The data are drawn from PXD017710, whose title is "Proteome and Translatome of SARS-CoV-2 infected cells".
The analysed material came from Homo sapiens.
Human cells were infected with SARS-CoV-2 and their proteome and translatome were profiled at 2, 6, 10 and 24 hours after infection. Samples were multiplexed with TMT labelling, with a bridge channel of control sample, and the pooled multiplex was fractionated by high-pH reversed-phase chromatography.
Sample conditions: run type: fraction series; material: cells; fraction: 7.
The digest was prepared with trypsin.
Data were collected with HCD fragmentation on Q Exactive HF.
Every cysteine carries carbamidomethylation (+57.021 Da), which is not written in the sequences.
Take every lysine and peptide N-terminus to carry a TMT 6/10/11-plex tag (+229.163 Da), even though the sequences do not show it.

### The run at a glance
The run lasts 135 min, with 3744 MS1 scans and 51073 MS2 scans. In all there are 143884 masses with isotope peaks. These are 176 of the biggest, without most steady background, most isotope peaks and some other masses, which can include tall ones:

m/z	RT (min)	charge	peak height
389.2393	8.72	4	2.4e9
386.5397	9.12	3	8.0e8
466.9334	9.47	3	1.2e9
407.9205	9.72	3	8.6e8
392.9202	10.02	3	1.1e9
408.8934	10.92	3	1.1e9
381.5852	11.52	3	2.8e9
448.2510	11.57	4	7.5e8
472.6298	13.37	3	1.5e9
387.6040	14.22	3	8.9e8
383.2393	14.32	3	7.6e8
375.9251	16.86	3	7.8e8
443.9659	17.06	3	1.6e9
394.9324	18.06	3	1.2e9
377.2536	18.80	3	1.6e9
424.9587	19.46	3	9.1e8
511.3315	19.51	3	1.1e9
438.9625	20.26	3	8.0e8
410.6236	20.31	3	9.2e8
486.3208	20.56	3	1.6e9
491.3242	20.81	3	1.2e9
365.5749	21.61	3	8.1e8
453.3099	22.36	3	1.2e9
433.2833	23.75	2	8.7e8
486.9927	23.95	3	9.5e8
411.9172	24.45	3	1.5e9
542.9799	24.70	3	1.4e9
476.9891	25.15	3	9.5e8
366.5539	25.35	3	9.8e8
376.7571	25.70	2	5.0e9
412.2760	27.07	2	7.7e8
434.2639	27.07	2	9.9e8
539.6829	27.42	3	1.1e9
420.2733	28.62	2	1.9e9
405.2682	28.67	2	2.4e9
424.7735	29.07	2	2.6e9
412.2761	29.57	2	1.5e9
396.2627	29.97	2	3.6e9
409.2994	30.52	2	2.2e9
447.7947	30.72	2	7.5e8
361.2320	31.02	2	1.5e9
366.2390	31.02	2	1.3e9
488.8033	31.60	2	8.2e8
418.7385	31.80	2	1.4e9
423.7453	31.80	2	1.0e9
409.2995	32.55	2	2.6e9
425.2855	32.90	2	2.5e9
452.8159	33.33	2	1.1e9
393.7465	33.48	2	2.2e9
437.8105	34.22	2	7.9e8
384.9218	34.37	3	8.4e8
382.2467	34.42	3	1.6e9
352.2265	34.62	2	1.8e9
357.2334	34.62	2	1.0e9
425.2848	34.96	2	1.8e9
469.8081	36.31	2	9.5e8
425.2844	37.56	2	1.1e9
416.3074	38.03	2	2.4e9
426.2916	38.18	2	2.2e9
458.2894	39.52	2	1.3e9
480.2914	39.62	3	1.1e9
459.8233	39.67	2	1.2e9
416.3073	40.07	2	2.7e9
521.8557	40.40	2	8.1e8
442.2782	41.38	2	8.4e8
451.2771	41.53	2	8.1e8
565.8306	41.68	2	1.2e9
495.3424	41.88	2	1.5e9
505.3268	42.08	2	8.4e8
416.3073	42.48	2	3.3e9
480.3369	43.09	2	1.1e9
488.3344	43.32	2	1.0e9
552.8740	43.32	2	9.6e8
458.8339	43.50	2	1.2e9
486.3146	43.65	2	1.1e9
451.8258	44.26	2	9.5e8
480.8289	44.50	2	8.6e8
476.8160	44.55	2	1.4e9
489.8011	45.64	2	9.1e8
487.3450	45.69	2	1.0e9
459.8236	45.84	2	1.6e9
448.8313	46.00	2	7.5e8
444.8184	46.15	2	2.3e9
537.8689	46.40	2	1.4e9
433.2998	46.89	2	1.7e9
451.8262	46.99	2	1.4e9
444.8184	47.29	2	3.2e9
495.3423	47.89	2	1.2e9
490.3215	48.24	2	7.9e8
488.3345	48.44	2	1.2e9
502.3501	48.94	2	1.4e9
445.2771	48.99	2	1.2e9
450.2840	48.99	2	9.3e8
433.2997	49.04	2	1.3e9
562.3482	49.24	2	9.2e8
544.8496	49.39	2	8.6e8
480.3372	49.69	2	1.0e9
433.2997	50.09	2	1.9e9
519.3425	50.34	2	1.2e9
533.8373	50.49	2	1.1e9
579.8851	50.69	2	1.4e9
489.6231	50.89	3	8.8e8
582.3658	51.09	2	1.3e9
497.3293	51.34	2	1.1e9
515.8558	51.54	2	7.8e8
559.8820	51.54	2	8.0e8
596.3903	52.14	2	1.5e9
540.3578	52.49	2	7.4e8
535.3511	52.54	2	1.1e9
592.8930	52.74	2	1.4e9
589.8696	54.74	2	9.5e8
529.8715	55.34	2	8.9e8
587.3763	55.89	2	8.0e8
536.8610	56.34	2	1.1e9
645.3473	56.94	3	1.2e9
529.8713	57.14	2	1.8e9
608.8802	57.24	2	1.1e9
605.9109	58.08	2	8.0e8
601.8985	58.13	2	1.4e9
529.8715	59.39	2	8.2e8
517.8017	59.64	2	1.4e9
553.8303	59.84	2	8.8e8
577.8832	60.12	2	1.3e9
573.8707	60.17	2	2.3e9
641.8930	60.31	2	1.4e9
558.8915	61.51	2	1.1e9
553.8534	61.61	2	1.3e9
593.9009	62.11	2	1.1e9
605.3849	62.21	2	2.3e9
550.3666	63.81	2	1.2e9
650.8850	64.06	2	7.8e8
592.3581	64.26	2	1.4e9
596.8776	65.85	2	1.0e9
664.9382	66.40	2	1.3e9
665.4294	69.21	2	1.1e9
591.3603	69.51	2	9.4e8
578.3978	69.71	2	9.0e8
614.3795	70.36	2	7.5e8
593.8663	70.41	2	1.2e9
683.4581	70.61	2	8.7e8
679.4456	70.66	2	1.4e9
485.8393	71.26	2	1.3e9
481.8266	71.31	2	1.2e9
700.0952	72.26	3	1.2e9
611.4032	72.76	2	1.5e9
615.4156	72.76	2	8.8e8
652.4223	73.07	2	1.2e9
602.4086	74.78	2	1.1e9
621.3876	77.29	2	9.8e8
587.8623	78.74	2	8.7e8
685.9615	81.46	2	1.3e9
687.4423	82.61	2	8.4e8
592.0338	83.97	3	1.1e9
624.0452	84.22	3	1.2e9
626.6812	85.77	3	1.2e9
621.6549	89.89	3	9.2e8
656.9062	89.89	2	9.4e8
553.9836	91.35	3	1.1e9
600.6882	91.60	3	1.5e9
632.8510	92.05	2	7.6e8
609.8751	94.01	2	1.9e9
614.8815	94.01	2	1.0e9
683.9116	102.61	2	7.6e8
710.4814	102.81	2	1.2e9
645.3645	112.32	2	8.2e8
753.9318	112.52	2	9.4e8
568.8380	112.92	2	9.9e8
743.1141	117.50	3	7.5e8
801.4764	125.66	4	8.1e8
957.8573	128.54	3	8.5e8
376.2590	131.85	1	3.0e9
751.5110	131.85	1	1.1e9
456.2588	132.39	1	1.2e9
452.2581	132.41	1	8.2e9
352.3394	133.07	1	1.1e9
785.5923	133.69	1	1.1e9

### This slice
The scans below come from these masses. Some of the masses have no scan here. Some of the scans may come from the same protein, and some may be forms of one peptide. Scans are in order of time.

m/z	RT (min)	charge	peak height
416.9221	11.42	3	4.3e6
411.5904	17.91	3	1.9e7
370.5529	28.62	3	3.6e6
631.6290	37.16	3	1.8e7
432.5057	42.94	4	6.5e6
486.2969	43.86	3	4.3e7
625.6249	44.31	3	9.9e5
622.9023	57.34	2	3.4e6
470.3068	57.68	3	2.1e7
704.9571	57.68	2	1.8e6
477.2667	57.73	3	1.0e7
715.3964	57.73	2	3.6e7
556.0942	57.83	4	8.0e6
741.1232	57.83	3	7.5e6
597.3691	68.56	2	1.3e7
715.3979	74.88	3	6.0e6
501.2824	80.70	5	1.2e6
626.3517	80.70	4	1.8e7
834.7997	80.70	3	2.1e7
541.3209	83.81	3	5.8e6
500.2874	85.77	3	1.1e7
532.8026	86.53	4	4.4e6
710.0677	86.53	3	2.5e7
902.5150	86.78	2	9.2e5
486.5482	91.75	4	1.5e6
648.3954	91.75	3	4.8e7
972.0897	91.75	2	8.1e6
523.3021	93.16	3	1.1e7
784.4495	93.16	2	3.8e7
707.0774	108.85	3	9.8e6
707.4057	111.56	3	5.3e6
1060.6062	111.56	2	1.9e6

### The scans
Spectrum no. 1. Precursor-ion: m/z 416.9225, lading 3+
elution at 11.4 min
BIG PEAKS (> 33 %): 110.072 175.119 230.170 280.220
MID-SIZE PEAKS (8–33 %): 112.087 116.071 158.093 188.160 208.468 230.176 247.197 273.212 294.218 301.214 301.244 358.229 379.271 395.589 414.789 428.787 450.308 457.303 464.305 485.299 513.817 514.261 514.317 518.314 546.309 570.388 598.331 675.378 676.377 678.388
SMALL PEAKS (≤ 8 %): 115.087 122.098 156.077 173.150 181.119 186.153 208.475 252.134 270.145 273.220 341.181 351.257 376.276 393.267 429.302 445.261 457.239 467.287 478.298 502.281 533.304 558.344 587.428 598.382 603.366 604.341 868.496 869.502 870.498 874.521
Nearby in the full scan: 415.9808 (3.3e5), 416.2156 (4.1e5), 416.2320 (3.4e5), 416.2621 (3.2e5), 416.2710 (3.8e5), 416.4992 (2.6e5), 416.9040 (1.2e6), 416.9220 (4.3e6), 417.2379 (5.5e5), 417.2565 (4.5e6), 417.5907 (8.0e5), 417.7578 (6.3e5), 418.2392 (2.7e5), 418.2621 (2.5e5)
Candidate: KPTAAM[Oxidation]R
Probability: 95%
Alternative assignments: -
Source protein: Gigaxonin (GAN, Q9H2C0)
Fragment annotation:
- 112.087: immonium R-NH3
- 158.093: y1-NH3
- 175.119: y1
- 230.170: whole tag
- 294.218: b1++
- 393.267: b3++
- 395.589: precursor-CH4SO+++
- 428.787: b4++
- 464.305: b5++
- 587.428: b1
- 598.331: y6-CH4SO

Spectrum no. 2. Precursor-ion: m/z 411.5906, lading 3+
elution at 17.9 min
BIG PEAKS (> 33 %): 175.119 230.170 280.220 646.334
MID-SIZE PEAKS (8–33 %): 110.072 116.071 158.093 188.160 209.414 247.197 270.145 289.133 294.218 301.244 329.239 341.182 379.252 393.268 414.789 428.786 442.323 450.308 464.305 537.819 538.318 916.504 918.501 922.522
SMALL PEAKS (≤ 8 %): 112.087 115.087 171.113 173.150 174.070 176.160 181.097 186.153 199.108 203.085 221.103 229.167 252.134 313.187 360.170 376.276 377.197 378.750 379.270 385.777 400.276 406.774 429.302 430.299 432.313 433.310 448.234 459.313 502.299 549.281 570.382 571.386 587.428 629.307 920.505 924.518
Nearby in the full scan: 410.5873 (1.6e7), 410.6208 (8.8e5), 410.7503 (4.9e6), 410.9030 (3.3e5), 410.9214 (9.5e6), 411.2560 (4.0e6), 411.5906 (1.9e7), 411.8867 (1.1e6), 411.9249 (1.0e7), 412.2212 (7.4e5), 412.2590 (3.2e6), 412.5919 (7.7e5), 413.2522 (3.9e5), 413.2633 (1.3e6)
Relative to scan 1, this peptide measures about 16.00 Da lighter. The peaks in common include scan 1's b1, b1++, b3++, b4++, b5++ and y1.
Candidate: KPTAAMR
Probability: 99%
Alternative assignments: -
Source protein: Gigaxonin (GAN, Q9H2C0)
Fragment annotation:
- 112.087: immonium R-NH3
- 158.093: y1-NH3
- 175.119: y1
- 230.170: whole tag
- 252.134: int(PTA-H2O)
- 270.145: int(PTA)
- 289.133: y2-NH3
- 294.218: b1++
- 341.182: int(PTAA)
- 360.170: y3-NH3
- 377.197: y3
- 393.268: b3++
- 428.786: b4++
- 448.234: y4
- 464.305: b5++
- 549.281: y5
- 587.428: b1
- 629.307: y6-NH3
- 646.334: y6

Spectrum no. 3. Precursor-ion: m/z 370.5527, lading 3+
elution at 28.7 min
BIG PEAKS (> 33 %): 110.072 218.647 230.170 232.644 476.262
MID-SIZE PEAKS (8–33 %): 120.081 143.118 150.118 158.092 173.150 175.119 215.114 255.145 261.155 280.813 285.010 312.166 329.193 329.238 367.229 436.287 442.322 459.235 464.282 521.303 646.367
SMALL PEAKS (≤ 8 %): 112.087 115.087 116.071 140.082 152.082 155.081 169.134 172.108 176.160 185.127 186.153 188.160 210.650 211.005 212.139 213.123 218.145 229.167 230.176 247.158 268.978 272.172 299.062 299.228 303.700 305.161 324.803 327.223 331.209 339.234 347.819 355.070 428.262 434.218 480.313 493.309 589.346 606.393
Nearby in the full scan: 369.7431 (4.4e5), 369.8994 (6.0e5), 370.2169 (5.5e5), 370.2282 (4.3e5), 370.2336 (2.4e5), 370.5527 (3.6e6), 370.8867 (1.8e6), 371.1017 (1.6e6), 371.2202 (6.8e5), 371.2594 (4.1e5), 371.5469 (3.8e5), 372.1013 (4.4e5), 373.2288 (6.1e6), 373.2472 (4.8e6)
Candidate: PHGIFGPR
Probability: 99%
Alternative assignments: -
Source protein: Sterol-4-alpha-carboxylate 3-dehydrogenase, decarboxylating (NSDHL, Q15738)
Fragment annotation:
- 110.072: immonium H
- 112.087: immonium R-NH3
- 120.081: immonium F
- 155.081: int(GP)
- 158.092: y1-NH3
- 175.119: y1
- 230.170: whole tag
- 232.644: b2++
- 255.145: y2-NH3
- 261.155: b3++
- 272.172: y2
- 299.228: a1
- 312.166: y3-NH3
- 327.223: b1
- 329.193: y3
- 436.287: a2
- 459.235: y4-NH3
- 464.282: b2
- 476.262: y4
- 493.309: a3
- 521.303: b3
- 589.346: y5
- 646.367: y6

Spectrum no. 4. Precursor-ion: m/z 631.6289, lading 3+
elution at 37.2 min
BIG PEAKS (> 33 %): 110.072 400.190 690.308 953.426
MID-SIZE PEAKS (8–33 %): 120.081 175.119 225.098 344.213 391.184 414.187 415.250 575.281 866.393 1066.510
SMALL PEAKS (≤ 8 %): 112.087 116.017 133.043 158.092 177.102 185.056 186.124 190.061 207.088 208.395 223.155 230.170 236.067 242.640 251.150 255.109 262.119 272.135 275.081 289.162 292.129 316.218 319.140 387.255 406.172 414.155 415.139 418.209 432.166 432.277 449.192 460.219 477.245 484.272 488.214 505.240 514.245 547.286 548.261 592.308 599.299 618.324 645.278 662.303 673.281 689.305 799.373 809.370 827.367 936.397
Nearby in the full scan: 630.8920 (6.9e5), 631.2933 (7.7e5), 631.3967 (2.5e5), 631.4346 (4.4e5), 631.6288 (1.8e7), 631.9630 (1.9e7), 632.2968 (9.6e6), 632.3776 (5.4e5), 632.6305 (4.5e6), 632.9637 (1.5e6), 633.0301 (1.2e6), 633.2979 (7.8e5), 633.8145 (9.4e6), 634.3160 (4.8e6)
Candidate: NACDHLSGFNVCNR
Probability: 99%
Alternative assignments: -
Source protein: Splicing factor 3B subunit 6 (SF3B6, Q9Y3B4)
Fragment annotation:
- 110.072: immonium H
- 112.087: immonium R-NH3
- 120.081: immonium F
- 133.043: immonium C(cam)
- 158.092: y1-NH3
- 175.119: y1
- 223.155: int(HL-CO)
- 225.098: y3++
- 230.170: whole tag
- 251.150: int(HL)
- 262.119: int(FN)
- 272.135: y2-NH3
- 275.081: int(CN)
- 289.162: y2
- 292.129: int(SGF)
- 316.218: a1
- 319.140: int(GFN)
- 344.213: b1
- 387.255: a2
- 406.172: int(SGFN)
- 414.187: b5++
- 415.250: b2
- 418.209: int(GFNV)
- 432.166: y3-NH3
- 449.192: y3
- 505.240: b7-H2O++
- 514.245: b7++
- 547.286: a3
- 548.261: y4
- 575.281: b3
- 645.278: y5-NH3
- 662.303: y5
- 673.281: b4-NH3
- 690.308: b4
- 799.373: a5
- 809.370: y6
- 827.367: b5
- 866.393: y7
- 936.397: y8-NH3
- 953.426: y8
- 1066.510: y9

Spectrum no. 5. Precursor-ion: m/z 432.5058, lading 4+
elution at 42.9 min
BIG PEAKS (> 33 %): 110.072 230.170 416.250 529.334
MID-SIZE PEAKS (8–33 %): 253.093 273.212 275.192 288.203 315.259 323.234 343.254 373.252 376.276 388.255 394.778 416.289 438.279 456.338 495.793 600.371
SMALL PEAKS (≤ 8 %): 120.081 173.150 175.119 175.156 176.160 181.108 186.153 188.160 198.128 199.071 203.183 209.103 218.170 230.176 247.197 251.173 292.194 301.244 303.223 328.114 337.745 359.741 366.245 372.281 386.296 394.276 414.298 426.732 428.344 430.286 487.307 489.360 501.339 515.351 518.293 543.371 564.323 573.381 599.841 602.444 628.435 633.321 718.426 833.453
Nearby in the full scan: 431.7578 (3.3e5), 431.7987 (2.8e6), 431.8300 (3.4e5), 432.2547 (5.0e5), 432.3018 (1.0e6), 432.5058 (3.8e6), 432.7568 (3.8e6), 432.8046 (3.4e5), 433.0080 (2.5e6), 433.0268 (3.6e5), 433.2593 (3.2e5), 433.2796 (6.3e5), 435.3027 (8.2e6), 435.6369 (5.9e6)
Candidate: WIAHDTEIRK
Probability: 99%
Alternative assignments: -
Source protein: Gigaxonin (GAN, Q9H2C0)
Fragment annotation:
- 110.072: immonium H
- 181.108: int(AH-CO)
- 209.103: int(AH)
- 230.170: whole tag
- 253.093: int(HD)
- 323.234: y3++
- 376.276: y1
- 388.255: a1
- 416.250: b1
- 426.732: b5++
- 438.279: y5++
- 495.793: y6++
- 501.339: a2
- 515.351: y2-NH3
- 529.334: b2
- 564.323: y7++
- 599.841: y8++
- 600.371: b3
- 628.435: y3-NH3

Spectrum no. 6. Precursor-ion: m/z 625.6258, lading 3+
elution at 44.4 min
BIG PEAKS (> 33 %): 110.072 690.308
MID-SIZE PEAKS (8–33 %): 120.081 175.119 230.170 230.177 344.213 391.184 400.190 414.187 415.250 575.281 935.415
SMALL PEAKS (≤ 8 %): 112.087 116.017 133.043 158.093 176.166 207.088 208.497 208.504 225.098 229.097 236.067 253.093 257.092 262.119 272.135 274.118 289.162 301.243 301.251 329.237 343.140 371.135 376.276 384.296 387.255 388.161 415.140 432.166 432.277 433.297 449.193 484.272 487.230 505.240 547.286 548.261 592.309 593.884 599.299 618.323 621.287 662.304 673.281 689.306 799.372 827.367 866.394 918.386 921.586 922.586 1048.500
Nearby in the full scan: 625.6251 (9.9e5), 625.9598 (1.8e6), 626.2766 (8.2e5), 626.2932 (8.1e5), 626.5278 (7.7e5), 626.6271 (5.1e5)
Relative to scan 4, the neutral mass is about 18.01 Da lighter. Recurring here: scan 4's b5++, y1, y2, y3, y3++, y4, y5 and y7. Shifted by that mass, divided by the ion's charge: scan 4's b7++ to 505.240, y8 to 935.415, y9 to 1048.500.
Candidate: NACDHLS[Dehydrated]GFNVCNR
Probability: 90%
Alternative assignments: -
Source protein: Splicing factor 3B subunit 6 (SF3B6, Q9Y3B4)
Fragment annotation:
- 110.072: immonium H
- 112.087: immonium R-NH3
- 120.081: immonium F
- 133.043: immonium C(cam)
- 158.093: y1-NH3
- 175.119: y1
- 225.098: y3++
- 230.170: whole tag
- 253.093: int(DH)
- 262.119: int(FN)
- 272.135: y2-NH3
- 274.118: int(S[Dehydrated]GF)
- 289.162: y2
- 344.213: b1
- 387.255: a2
- 388.161: int(S[Dehydrated]GFN)
- 414.187: b5++
- 415.250: b2
- 432.166: y3-NH3
- 449.193: y3
- 505.240: b7++
- 547.286: a3
- 548.261: y4
- 575.281: b3
- 662.304: y5
- 673.281: b4-NH3
- 690.308: b4
- 799.372: a5
- 827.367: b5
- 866.394: y7
- 918.386: y8-NH3
- 935.415: y8
- 1048.500: y9

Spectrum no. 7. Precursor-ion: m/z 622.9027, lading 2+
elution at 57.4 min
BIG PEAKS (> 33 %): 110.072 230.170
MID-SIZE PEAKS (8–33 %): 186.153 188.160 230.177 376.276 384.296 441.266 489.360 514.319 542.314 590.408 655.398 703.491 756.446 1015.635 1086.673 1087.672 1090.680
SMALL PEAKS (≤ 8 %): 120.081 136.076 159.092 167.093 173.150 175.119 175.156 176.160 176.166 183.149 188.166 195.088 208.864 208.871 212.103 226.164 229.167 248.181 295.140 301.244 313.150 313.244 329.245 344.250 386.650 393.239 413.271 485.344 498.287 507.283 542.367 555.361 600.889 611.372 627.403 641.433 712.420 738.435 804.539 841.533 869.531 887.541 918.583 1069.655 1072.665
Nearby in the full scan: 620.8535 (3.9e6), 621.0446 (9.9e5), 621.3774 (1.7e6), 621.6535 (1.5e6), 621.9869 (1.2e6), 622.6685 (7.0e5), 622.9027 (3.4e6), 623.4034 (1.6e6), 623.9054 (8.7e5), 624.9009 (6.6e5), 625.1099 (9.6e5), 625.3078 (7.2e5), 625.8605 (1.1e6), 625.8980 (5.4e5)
Candidate: PNTLTLK
Probability: 99%
Alternative assignments: -
Source protein: Motile sperm domain-containing protein 2 (MOSPD2, Q8NHP6)
Fragment annotation:
- 230.170: whole tag
- 376.276: y1
- 413.271: a2
- 441.266: b2
- 489.360: y2
- 514.319: a3
- 542.314: b3
- 590.408: y3
- 627.403: a4
- 655.398: b4
- 703.491: y4
- 738.435: b5-H2O
- 756.446: b5
- 804.539: y5
- 841.533: a6
- 869.531: b6
- 918.583: y6

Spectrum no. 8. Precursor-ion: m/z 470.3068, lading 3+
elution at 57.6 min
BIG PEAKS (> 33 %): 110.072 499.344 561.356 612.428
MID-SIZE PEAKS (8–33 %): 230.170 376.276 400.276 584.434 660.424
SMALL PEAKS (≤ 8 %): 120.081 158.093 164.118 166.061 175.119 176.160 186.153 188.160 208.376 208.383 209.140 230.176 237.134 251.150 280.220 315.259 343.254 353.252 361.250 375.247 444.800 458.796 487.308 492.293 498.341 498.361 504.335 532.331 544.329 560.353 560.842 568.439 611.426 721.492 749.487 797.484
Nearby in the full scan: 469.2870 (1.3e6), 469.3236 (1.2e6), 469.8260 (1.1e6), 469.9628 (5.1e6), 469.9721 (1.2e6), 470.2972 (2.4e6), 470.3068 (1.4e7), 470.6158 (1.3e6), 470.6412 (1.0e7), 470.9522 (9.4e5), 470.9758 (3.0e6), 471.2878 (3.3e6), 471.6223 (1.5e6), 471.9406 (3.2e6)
Candidate: LGVLHVGQK
Probability: 99%
Alternative assignments: -
Source protein: Phosphatidylinositol-3-phosphatase SAC1 (SACM1L, Q9NTJ5)
Fragment annotation:
- 110.072: immonium H
- 209.140: int(HV-CO)
- 230.170: whole tag
- 237.134: int(HV)
- 251.150: int(LH)
- 315.259: a1
- 343.254: b1
- 375.247: b5++
- 376.276: y1
- 400.276: b2
- 487.308: y2-NH3
- 499.344: b3
- 504.335: y2
- 544.329: y3-NH3
- 561.356: y3
- 584.434: a4
- 612.428: b4
- 660.424: y4
- 721.492: a5
- 749.487: b5
- 797.484: y5

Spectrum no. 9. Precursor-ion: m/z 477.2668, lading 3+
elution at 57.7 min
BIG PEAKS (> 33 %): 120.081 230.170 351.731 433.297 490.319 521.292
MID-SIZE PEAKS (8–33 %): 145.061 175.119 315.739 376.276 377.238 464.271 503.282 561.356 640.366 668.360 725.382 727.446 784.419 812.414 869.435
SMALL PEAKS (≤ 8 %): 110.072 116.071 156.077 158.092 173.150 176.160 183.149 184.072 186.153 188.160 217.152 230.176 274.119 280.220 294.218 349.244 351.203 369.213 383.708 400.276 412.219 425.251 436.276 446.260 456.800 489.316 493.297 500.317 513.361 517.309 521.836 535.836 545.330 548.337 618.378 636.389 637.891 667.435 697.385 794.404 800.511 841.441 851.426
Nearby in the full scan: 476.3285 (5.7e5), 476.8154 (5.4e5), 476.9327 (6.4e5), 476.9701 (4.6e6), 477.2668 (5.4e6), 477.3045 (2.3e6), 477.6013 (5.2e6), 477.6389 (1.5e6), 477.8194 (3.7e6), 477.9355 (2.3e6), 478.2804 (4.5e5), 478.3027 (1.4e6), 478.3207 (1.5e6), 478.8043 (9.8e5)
Candidate: FSGFGSGAGGK
Probability: 99%
Alternative assignments: -
Source protein: Nuclear pore complex protein Nup50 (NUP50, Q9UKX7)
Fragment annotation:
- 120.081: immonium F
- 145.061: int(SG)
- 217.152: y2++
- 230.170: whole tag
- 349.244: a1
- 376.276: y1
- 377.238: b1
- 433.297: y2
- 436.276: a2
- 446.260: b2-H2O
- 464.271: b2
- 490.319: y3
- 493.297: a3
- 503.282: b3-H2O
- 521.292: b3
- 561.356: y4
- 618.378: y5
- 640.366: a4
- 668.360: b4
- 697.385: a5
- 725.382: b5
- 784.419: a6
- 794.404: b6-H2O
- 812.414: b6
- 841.441: a7
- 851.426: b7-H2O
- 869.435: b7

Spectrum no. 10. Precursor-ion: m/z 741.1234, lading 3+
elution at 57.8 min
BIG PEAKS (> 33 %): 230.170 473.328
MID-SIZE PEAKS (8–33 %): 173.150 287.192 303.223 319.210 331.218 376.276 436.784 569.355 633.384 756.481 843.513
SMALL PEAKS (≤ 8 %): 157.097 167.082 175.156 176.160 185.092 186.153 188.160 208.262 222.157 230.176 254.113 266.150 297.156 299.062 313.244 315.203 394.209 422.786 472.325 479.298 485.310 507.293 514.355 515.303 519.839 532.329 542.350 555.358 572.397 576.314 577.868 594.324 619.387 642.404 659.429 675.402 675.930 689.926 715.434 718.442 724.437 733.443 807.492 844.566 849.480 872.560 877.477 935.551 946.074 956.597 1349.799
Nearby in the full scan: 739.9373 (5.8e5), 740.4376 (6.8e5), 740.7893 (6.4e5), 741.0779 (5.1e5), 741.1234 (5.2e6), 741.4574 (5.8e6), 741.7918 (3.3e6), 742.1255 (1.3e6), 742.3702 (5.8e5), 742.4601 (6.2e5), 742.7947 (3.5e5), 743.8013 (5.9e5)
Candidate: TPSKPPAQLSPSVPK
Probability: 99%
Alternative assignments: -
Source protein: DNA repair protein XRCC1 (XRCC1, P18887)
Fragment annotation:
- 157.097: int(PS-CO)
- 167.082: int(PS-H2O)
- 185.092: int(PS)
- 230.170: whole tag
- 266.150: int(PPA)
- 297.156: int(PAQ)
- 303.223: a1
- 331.218: b1
- 376.276: y1
- 394.209: int(PPAQ)
- 436.784: b4++
- 473.328: y2
- 485.310: b5++
- 507.293: int(PPAQL)
- 515.303: b3
- 542.350: int(PSK)
- 569.355: b7++
- 572.397: y3
- 594.324: int(PPAQLS)
- 633.384: b8++
- 642.404: y4-NH3
- 659.429: y4
- 675.402: y11++
- 689.926: b9++
- 724.437: b10-H2O++
- 733.443: b10++
- 756.481: y5
- 807.492: int(PSKPPA)
- 843.513: y6
- 844.566: a4
- 872.560: b4
- 946.074: y14++
- 956.597: y7
- 1349.799: y11

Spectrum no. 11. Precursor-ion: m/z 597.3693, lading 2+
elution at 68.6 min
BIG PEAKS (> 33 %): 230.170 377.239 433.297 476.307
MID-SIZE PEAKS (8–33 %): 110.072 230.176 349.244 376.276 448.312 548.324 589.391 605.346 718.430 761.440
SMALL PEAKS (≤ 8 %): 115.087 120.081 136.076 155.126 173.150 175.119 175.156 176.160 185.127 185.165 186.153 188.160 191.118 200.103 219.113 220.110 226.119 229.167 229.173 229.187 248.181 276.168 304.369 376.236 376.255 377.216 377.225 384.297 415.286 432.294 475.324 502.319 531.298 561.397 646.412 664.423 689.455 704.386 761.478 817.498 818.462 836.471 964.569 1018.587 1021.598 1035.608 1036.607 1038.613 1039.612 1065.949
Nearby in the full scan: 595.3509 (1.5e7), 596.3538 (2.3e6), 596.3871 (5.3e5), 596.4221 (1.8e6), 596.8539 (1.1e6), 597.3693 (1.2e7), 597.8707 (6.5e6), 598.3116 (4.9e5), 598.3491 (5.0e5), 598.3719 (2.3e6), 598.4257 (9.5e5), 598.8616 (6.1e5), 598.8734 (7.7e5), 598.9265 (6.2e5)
Candidate: FVIGN[Deamidated]GK
Probability: 99%
Alternative assignments: -
Source protein: Sterol-4-alpha-carboxylate 3-dehydrogenase, decarboxylating (NSDHL, Q15738)
Fragment annotation:
- 120.081: immonium F
- 230.170: whole tag
- 349.244: a1
- 376.276: y1
- 377.239: b1
- 415.286: y2-H2O
- 433.297: y2
- 448.312: a2
- 476.307: b2
- 531.298: y3-NH3
- 548.324: y3
- 561.397: a3
- 589.391: b3
- 605.346: y4
- 646.412: b4
- 718.430: y5
- 761.440: b5
- 817.498: y6
- 818.462: b6

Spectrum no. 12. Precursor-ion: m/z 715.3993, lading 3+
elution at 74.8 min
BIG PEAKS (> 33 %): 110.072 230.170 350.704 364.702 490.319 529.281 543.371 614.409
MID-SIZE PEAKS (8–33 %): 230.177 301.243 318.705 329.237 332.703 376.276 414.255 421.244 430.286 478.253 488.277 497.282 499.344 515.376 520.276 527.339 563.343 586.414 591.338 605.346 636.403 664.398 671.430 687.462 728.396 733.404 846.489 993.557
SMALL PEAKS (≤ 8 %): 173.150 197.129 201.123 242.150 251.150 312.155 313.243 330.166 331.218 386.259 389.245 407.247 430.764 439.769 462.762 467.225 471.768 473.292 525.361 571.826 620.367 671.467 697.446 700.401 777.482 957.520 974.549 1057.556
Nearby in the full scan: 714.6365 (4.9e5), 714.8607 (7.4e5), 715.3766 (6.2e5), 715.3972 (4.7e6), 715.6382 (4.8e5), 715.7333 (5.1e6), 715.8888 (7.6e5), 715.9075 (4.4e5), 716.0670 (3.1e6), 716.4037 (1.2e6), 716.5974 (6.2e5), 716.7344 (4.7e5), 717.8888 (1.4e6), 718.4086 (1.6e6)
Candidate: TM[Oxidation]LHLTDIQLQDNK
Probability: 99%
Alternative assignments: -
Source protein: Phosphatidylinositol-3-phosphatase SAC1 (SACM1L, Q9NTJ5)
Fragment annotation:
- 110.072: immonium H
- 230.170: whole tag
- 312.155: int(LTD-H2O)
- 330.166: int(LTD)
- 331.218: b1
- 364.702: b4++
- 376.276: y1
- 414.255: b2-CH4SO
- 421.244: b5++
- 462.762: b6-H2O++
- 467.225: int(HLTD)
- 471.768: b6++
- 473.292: y2-NH3
- 478.253: b2
- 490.319: y2
- 520.276: b7-H2O++
- 527.339: b3-CH4SO
- 529.281: b7++
- 563.343: a3
- 591.338: b3
- 605.346: y3
- 664.398: b4-CH4SO
- 700.401: a4
- 728.396: b4
- 733.404: y4
- 777.482: b5-CH4SO
- 846.489: y5
- 957.520: y6-NH3
- 974.549: y6
- 993.557: b7-CH4SO
- 1057.556: b7

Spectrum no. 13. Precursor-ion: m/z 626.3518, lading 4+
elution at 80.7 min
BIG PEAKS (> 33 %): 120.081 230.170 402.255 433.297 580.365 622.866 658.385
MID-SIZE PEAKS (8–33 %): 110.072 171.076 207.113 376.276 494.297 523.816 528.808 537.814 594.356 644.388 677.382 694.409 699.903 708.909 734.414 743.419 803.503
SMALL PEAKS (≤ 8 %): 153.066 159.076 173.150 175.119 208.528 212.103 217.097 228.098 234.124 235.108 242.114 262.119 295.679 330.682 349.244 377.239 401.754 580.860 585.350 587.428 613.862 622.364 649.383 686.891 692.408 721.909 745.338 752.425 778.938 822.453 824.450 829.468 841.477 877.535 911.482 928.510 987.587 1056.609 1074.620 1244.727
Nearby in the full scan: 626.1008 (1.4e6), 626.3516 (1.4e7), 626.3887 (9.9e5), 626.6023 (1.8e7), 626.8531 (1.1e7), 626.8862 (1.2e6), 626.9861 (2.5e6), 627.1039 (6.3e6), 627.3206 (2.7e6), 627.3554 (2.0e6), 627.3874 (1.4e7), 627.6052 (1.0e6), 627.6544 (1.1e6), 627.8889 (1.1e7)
Candidate: KTDPSSLGATSASFNFGK
Probability: 99%
Alternative assignments: -
Source protein: Nuclear pore complex protein Nup50 (NUP50, Q9UKX7)
Fragment annotation:
- 120.081: immonium F
- 159.076: int(SA)
- 207.113: int(SF-CO)
- 217.097: int(SF-H2O)
- 230.170: whole tag
- 234.124: int(FN-CO)
- 235.108: int(SF)
- 262.119: int(FN)
- 376.276: y1
- 402.255: b3++
- 433.297: y2
- 494.297: b5++
- 528.808: b6-H2O++
- 537.814: b6++
- 580.365: y3
- 585.350: b7-H2O++
- 587.428: b1
- 594.356: b7++
- 613.862: b8-H2O++
- 622.866: b8++
- 649.383: b9-H2O++
- 658.385: b9++
- 677.382: y4-NH3
- 694.409: y4
- 699.903: b10-H2O++
- 708.909: b10++
- 743.419: b11-H2O++
- 752.425: b11++
- 778.938: b12-H2O++
- 803.503: b3
- 822.453: b13-H2O++
- 824.450: y5-NH3
- 841.477: y5
- 911.482: y6-NH3
- 928.510: y6
- 987.587: b5
- 1056.609: b6-H2O
- 1074.620: b6
- 1244.727: b8

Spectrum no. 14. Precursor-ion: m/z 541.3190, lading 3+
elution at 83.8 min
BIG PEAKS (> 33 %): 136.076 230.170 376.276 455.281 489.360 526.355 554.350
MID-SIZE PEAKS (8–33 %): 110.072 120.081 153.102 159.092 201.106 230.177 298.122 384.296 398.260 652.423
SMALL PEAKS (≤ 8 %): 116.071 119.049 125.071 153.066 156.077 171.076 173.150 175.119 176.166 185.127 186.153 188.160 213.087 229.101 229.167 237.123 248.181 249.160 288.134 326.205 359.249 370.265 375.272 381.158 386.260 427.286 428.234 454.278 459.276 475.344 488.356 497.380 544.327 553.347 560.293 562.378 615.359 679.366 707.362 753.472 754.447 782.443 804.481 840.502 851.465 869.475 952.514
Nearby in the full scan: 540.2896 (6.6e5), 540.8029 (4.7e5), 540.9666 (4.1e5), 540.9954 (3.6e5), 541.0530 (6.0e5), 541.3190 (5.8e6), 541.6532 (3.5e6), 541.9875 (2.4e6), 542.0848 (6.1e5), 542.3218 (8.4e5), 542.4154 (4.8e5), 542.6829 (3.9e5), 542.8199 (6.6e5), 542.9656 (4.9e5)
Candidate: PAGVPMSTYLK
Probability: 99%
Alternative assignments: -
Source protein: Ubiquinol-cytochrome c reductase complex assembly factor 6 (UQCC6, Q69YU5)
Fragment annotation:
- 136.076: immonium Y
- 201.106: int(PM-CO)
- 229.101: int(PM)
- 230.170: whole tag
- 359.249: y1-NH3
- 370.265: a2
- 376.276: y1
- 398.260: b2
- 427.286: a3
- 455.281: b3
- 489.360: y2
- 526.355: a4
- 554.350: b4
- 652.423: y3
- 753.472: y4
- 754.447: a6
- 782.443: b6
- 840.502: y5
- 851.465: b7-H2O
- 869.475: b7
- 952.514: b8-H2O

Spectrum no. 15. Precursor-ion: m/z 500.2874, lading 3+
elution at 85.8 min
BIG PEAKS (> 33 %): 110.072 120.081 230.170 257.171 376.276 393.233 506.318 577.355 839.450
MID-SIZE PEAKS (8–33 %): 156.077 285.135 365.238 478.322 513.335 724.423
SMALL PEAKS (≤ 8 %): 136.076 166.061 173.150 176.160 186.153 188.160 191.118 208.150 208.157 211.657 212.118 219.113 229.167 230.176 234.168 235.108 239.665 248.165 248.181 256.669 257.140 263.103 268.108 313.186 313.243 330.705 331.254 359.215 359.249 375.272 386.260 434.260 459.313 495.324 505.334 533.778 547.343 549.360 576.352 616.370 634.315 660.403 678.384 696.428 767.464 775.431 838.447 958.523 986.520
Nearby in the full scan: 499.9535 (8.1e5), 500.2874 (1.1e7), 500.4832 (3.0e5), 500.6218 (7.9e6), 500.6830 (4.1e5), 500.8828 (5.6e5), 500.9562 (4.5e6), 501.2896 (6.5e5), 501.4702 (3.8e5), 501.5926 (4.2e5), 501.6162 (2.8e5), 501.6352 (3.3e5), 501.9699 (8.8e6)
Candidate: YIAFDFHK
Probability: 99%
Alternative assignments: -
Source protein: Phosphatidylinositol-3-phosphatase SAC1 (SACM1L, Q9NTJ5)
Fragment annotation:
- 110.072: immonium H
- 120.081: immonium F
- 136.076: immonium Y
- 191.118: int(AF-CO)
- 219.113: int(AF)
- 230.170: whole tag
- 235.108: int(FD-CO)
- 257.140: int(FH-CO)
- 257.171: y2++
- 263.103: int(FD)
- 285.135: int(FH)
- 330.705: y3++
- 359.249: y1-NH3
- 365.238: a1
- 376.276: y1
- 393.233: b1
- 478.322: a2
- 495.324: y2-H2O
- 506.318: b2
- 513.335: y2
- 549.360: a3
- 577.355: b3
- 660.403: y3
- 696.428: a4
- 724.423: b4
- 775.431: y4
- 839.450: b5
- 958.523: a6
- 986.520: b6

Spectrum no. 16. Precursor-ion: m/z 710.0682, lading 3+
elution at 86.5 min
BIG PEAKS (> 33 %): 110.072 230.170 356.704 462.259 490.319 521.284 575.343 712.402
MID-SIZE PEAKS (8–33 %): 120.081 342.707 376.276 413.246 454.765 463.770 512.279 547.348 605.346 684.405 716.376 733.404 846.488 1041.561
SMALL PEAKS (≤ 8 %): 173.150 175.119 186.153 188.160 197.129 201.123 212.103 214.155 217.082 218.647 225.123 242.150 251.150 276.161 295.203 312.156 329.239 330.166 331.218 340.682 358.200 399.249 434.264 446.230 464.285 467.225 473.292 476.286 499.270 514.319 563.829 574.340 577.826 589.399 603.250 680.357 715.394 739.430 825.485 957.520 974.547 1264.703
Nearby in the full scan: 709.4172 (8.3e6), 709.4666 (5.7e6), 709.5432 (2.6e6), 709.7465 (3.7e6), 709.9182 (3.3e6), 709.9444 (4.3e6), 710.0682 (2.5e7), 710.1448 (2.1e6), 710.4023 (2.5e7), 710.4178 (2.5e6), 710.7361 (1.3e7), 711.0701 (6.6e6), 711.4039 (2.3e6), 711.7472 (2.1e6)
Against scan 12, this peptide measures about 15.99 Da lighter. Recurring here: scan 12's b1, y1, y2, y3, y4, y5 and y6. Shifted by that mass, divided by the ion's charge: that scan's b2 to 462.259, b3 to 575.343, b4 to 712.402, b4++ to 356.704, b5++ to 413.246.
Candidate: TMLHLTDIQLQDNK
Probability: 99%
Alternative assignments: -
Source protein: Phosphatidylinositol-3-phosphatase SAC1 (SACM1L, Q9NTJ5)
Fragment annotation:
- 110.072: immonium H
- 214.155: int(IQ-CO)
- 217.082: int(TD)
- 230.170: whole tag
- 242.150: int(IQ)
- 251.150: int(LH)
- 312.156: int(LTD-H2O)
- 330.166: int(LTD)
- 331.218: b1
- 356.704: b4++
- 358.200: y4-H2O++
- 376.276: y1
- 413.246: b5++
- 434.264: a2
- 454.765: b6-H2O++
- 462.259: b2
- 463.770: b6++
- 467.225: int(HLTD)
- 473.292: y2-NH3
- 490.319: y2
- 512.279: b7-H2O++
- 521.284: b7++
- 547.348: a3
- 575.343: b3
- 577.826: b8++
- 605.346: y3
- 684.405: a4
- 712.402: b4
- 715.394: y4-H2O
- 716.376: y4-NH3
- 733.404: y4
- 825.485: b5
- 846.488: y5
- 957.520: y6-NH3
- 974.547: y6
- 1041.561: b7
- 1264.703: b9-H2O

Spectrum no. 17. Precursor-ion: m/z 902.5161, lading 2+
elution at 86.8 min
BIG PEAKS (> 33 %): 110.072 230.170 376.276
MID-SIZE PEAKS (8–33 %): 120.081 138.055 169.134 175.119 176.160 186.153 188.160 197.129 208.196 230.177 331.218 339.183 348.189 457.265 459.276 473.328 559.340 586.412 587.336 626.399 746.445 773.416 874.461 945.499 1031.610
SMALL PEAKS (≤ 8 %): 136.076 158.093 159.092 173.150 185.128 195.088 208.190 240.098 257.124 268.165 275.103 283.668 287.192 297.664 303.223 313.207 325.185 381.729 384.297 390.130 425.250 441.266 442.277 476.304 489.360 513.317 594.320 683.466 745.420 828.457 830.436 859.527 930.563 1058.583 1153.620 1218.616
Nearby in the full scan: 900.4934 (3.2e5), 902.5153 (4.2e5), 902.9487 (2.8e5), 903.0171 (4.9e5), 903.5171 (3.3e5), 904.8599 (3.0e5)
Candidate: TQQWTAICPLK
Probability: 99%
Alternative assignments: -
Source protein: Gigaxonin (GAN, Q9H2C0)
Fragment annotation:
- 159.092: immonium W
- 230.170: whole tag
- 303.223: a1
- 331.218: b1
- 376.276: y1
- 441.266: b2-H2O
- 459.276: b2
- 489.360: y2
- 559.340: a3
- 586.412: y3
- 587.336: b3
- 745.420: a4
- 746.445: y4
- 773.416: b4
- 859.527: y5
- 874.461: b5
- 930.563: y6
- 945.499: b6
- 1031.610: y7
- 1058.583: b7
- 1218.616: b8

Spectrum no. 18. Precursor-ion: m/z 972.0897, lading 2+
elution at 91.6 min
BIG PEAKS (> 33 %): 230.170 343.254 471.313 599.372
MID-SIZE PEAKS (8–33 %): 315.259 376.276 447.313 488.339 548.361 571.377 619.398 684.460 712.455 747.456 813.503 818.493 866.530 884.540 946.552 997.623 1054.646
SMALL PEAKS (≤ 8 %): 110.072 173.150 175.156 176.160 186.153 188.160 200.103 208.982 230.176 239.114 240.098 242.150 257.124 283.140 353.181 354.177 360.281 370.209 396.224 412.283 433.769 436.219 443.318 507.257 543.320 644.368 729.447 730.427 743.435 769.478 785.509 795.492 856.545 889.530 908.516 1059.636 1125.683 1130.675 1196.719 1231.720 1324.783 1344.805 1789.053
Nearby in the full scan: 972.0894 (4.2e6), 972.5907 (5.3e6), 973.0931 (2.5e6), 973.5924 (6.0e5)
Candidate: IQQLTALGAAQATAK
Probability: 99%
Alternative assignments: -
Source protein: Prefoldin subunit 5 (PFDN5, Q99471)
Fragment annotation:
- 200.103: int(AQ)
- 230.170: whole tag
- 242.150: int(QL)
- 257.124: int(QQ)
- 315.259: a1
- 343.254: b1
- 370.209: int(QQL)
- 376.276: y1
- 443.318: a2
- 447.313: y2
- 471.313: b2
- 548.361: y3
- 571.377: a3
- 599.372: b3
- 619.398: y4
- 684.460: a4
- 712.455: b4
- 729.447: y5-H2O
- 730.427: y5-NH3
- 747.456: y5
- 785.509: a5
- 795.492: b5-H2O
- 813.503: b5
- 818.493: y6
- 856.545: a6
- 866.530: b6-H2O
- 884.540: b6
- 889.530: y7
- 946.552: y8
- 997.623: b7
- 1054.646: b8
- 1059.636: y9
- 1125.683: b9
- 1130.675: y10
- 1196.719: b10
- 1231.720: y11
- 1324.783: b11
- 1344.805: y12

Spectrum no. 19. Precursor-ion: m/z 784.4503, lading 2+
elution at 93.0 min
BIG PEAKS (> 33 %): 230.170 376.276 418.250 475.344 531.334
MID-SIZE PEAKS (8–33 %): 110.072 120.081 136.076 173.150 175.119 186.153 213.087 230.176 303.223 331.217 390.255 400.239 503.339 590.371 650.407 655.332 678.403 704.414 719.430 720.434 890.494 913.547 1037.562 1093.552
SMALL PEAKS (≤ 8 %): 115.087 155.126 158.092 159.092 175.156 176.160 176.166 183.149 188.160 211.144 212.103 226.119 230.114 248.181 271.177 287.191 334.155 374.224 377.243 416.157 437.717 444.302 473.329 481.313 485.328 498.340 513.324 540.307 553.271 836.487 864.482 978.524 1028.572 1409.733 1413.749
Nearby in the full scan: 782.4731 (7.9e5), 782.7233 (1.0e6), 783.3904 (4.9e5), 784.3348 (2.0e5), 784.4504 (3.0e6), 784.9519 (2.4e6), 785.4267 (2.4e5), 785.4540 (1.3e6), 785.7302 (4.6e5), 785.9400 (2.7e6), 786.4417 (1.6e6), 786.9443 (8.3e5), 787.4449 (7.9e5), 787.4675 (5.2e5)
Candidate: TSIFWNDVK
Probability: 99%
Alternative assignments: -
Source protein: Eukaryotic translation initiation factor 3 subunit B (EIF3B, P55884)
Fragment annotation:
- 120.081: immonium F
- 159.092: immonium W
- 230.170: whole tag
- 303.223: a1
- 331.217: b1
- 334.155: int(FW)
- 376.276: y1
- 390.255: a2
- 400.239: b2-H2O
- 416.157: int(WND)
- 418.250: b2
- 475.344: y2
- 503.339: a3
- 513.324: b3-H2O
- 531.334: b3
- 590.371: y3
- 650.407: a4
- 678.403: b4
- 704.414: y4
- 836.487: a5
- 864.482: b5
- 890.494: y5
- 978.524: b6
- 1037.562: y6
- 1093.552: b7

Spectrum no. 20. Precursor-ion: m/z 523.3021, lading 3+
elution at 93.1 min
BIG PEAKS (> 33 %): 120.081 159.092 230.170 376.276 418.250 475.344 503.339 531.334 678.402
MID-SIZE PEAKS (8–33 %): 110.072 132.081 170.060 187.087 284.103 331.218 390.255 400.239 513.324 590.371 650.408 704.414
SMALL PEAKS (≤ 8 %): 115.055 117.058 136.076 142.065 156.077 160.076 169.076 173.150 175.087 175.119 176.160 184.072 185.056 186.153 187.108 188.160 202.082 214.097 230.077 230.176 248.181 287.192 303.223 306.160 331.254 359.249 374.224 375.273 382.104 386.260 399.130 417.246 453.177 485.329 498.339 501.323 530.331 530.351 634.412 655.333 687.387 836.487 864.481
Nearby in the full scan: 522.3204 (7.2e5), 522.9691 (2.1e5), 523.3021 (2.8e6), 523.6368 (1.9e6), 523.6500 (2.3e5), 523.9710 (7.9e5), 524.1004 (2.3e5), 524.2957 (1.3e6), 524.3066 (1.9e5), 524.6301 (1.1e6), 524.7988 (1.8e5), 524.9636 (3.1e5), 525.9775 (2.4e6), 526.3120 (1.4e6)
Same neutral mass as scan 19, in a different charge state and at about the same time. Recurring here: that scan's b2, b3, b4, b5, y1, y2, y3 and y4.
Candidate: TSIFWNDVK
Probability: 99%
Alternative assignments: -
Source protein: Eukaryotic translation initiation factor 3 subunit B (EIF3B, P55884)
Fragment annotation:
- 120.081: immonium F
- 159.092: immonium W
- 202.082: int(ND-CO)
- 230.077: int(ND)
- 230.170: whole tag
- 303.223: a1
- 331.218: b1
- 359.249: y1-NH3
- 376.276: y1
- 390.255: a2
- 400.239: b2-H2O
- 418.250: b2
- 475.344: y2
- 503.339: a3
- 513.324: b3-H2O
- 531.334: b3
- 590.371: y3
- 650.408: a4
- 678.402: b4
- 687.387: y4-NH3
- 704.414: y4
- 836.487: a5
- 864.481: b5

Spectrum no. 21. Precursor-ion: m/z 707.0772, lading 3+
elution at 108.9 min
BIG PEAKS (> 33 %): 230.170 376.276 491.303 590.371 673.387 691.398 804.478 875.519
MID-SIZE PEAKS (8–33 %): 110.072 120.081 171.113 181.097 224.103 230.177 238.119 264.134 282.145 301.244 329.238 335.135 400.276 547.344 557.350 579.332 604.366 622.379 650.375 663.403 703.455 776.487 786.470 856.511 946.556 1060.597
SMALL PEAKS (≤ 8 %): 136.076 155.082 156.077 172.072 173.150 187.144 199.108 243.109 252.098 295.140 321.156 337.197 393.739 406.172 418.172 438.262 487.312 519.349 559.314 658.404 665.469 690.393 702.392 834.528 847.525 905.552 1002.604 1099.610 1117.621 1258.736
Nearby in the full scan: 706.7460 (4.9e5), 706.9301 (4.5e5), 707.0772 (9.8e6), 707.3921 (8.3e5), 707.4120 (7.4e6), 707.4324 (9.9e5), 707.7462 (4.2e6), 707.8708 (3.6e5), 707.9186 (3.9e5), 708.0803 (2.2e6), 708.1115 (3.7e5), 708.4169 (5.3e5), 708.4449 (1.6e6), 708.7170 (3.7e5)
Candidate: VAFGSLAANGPTTLVDK
Probability: 99%
Alternative assignments: -
Source protein: Nuclear pore complex protein Nup50 (NUP50, Q9UKX7)
Fragment annotation:
- 120.081: immonium F
- 155.082: int(GP)
- 171.113: int(PT-CO)
- 172.072: int(NG)
- 181.097: int(PT-H2O)
- 199.108: int(PT)
- 230.170: whole tag
- 243.109: int(ANG)
- 301.244: a1
- 329.238: b1
- 376.276: y1
- 400.276: b2
- 491.303: y2
- 519.349: a3
- 547.344: b3
- 590.371: y3
- 604.366: b4
- 663.403: a5
- 673.387: b5-H2O
- 691.398: b5
- 703.455: y4
- 776.487: a6
- 786.470: b6-H2O
- 804.478: b6
- 847.525: a7
- 875.519: b7
- 905.552: y6
- 946.556: b8
- 1002.604: y7
- 1060.597: b9
- 1099.610: b10-H2O
- 1117.621: b10

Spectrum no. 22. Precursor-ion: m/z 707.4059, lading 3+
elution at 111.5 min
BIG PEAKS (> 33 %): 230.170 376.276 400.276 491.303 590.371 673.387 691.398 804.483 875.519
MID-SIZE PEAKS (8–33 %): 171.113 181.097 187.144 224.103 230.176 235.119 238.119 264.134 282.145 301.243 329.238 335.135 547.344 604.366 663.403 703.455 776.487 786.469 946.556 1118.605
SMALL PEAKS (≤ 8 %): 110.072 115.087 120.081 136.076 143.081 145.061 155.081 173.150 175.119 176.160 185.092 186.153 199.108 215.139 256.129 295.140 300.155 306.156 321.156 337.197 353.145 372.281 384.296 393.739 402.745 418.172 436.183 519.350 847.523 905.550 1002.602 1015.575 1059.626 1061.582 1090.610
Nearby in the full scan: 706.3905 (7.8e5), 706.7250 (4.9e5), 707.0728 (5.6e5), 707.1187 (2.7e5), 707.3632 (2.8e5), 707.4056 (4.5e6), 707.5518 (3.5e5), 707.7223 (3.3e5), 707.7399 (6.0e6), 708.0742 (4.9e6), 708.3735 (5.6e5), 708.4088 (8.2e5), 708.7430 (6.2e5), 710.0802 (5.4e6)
Relative to scan 21, the neutral mass is about 0.99 Da heavier. Recurring here: that scan's b7, b8, y1, y2, y3, y4, y6 and y7. Shifted by that mass: scan 21's b9 to 1061.582, b10 to 1118.605.
Candidate: VAFGSLAAN[Deamidated]GPTTLVDK
Probability: 99%
Alternative assignments: -
Source protein: Nuclear pore complex protein Nup50 (NUP50, Q9UKX7)
Fragment annotation:
- 115.087: int(AA-CO)
- 120.081: immonium F
- 143.081: int(AA)
- 145.061: int(GS)
- 155.081: int(GP)
- 171.113: int(PT-CO)
- 181.097: int(PT-H2O)
- 187.144: int(TL-CO)
- 199.108: int(PT)
- 215.139: int(TL)
- 230.170: whole tag
- 238.119: int(GPT-H2O)
- 256.129: int(GPT)
- 282.145: int(PTT-H2O)
- 300.155: int(PTT)
- 301.243: a1
- 329.238: b1
- 372.281: a2
- 376.276: y1
- 400.276: b2
- 491.303: y2
- 519.350: a3
- 547.344: b3
- 590.371: y3
- 604.366: b4
- 663.403: a5
- 673.387: b5-H2O
- 691.398: b5
- 703.455: y4
- 776.487: a6
- 786.469: b6-H2O
- 804.483: b6
- 847.523: a7
- 875.519: b7
- 905.550: y6
- 946.556: b8
- 1002.602: y7
- 1059.626: y8
- 1061.582: b9
- 1090.610: a10
- 1118.605: b10

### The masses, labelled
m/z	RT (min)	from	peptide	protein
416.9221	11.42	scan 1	KPTAAM[Oxidation]R	GAN
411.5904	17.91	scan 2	KPTAAMR	GAN
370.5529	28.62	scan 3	PHGIFGPR	NSDHL
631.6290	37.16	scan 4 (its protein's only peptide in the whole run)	NACDHLSGFNVCNR	SF3B6 (rests on one peptide)
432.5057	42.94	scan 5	WIAHDTEIRK	GAN
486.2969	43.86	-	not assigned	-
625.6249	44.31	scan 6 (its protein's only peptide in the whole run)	NACDHLS[Dehydrated]GFNVCNR	SF3B6 (rests on one peptide)
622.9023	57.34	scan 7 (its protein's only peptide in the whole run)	PNTLTLK	MOSPD2 (rests on one peptide)
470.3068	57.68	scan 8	LGVLHVGQK	SACM1L
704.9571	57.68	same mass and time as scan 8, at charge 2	LGVLHVGQK	SACM1L
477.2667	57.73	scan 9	FSGFGSGAGGK	NUP50
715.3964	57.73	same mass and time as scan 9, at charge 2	FSGFGSGAGGK	NUP50
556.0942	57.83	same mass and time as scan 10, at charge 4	TPSKPPAQLSPSVPK	XRCC1
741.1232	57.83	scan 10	TPSKPPAQLSPSVPK	XRCC1
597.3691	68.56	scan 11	FVIGN[Deamidated]GK	NSDHL
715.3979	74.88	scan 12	TM[Oxidation]LHLTDIQLQDNK	SACM1L
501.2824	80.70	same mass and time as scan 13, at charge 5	KTDPSSLGATSASFNFGK	NUP50
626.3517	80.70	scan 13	KTDPSSLGATSASFNFGK	NUP50
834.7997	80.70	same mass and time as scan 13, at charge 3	KTDPSSLGATSASFNFGK	NUP50
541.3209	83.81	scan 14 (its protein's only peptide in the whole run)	PAGVPMSTYLK	UQCC6 (rests on one peptide)
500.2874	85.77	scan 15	YIAFDFHK	SACM1L
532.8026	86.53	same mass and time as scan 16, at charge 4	TMLHLTDIQLQDNK	SACM1L
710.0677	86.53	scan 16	TMLHLTDIQLQDNK	SACM1L
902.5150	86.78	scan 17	TQQWTAICPLK	GAN
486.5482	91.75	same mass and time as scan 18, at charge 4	IQQLTALGAAQATAK	PFDN5
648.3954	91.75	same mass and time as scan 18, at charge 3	IQQLTALGAAQATAK	PFDN5
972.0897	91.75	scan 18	IQQLTALGAAQATAK	PFDN5
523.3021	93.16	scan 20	TSIFWNDVK	EIF3B
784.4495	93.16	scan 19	TSIFWNDVK	EIF3B
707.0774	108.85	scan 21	VAFGSLAANGPTTLVDK	NUP50
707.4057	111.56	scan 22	VAFGSLAAN[Deamidated]GPTTLVDK	NUP50
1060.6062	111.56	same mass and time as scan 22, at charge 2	VAFGSLAAN[Deamidated]GPTTLVDK	NUP50

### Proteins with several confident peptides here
- Scans 1, 2, 5 and 17: 3 peptides of Gigaxonin (GAN, Q9H2C0). These scans cover residues 202-211, 287-293 and 445-455 of its 597 residues.
- Scans 3 and 11: 2 peptides of Sterol-4-alpha-carboxylate 3-dehydrogenase, decarboxylating (NSDHL, Q15738). These scans cover residues 200-207 and 226-232 of its 373 residues.
- Scans 8, 12, 15 and 16: 3 peptides of Phosphatidylinositol-3-phosphatase SAC1 (SACM1L, Q9NTJ5). These scans cover residues 103-116, 335-342 and 415-423 of its 587 residues.
- Scans 9, 13, 21 and 22: 3 peptides of Nuclear pore complex protein Nup50 (NUP50, Q9UKX7). These scans cover residues 73-83, 111-127 and 258-275 of its 468 residues.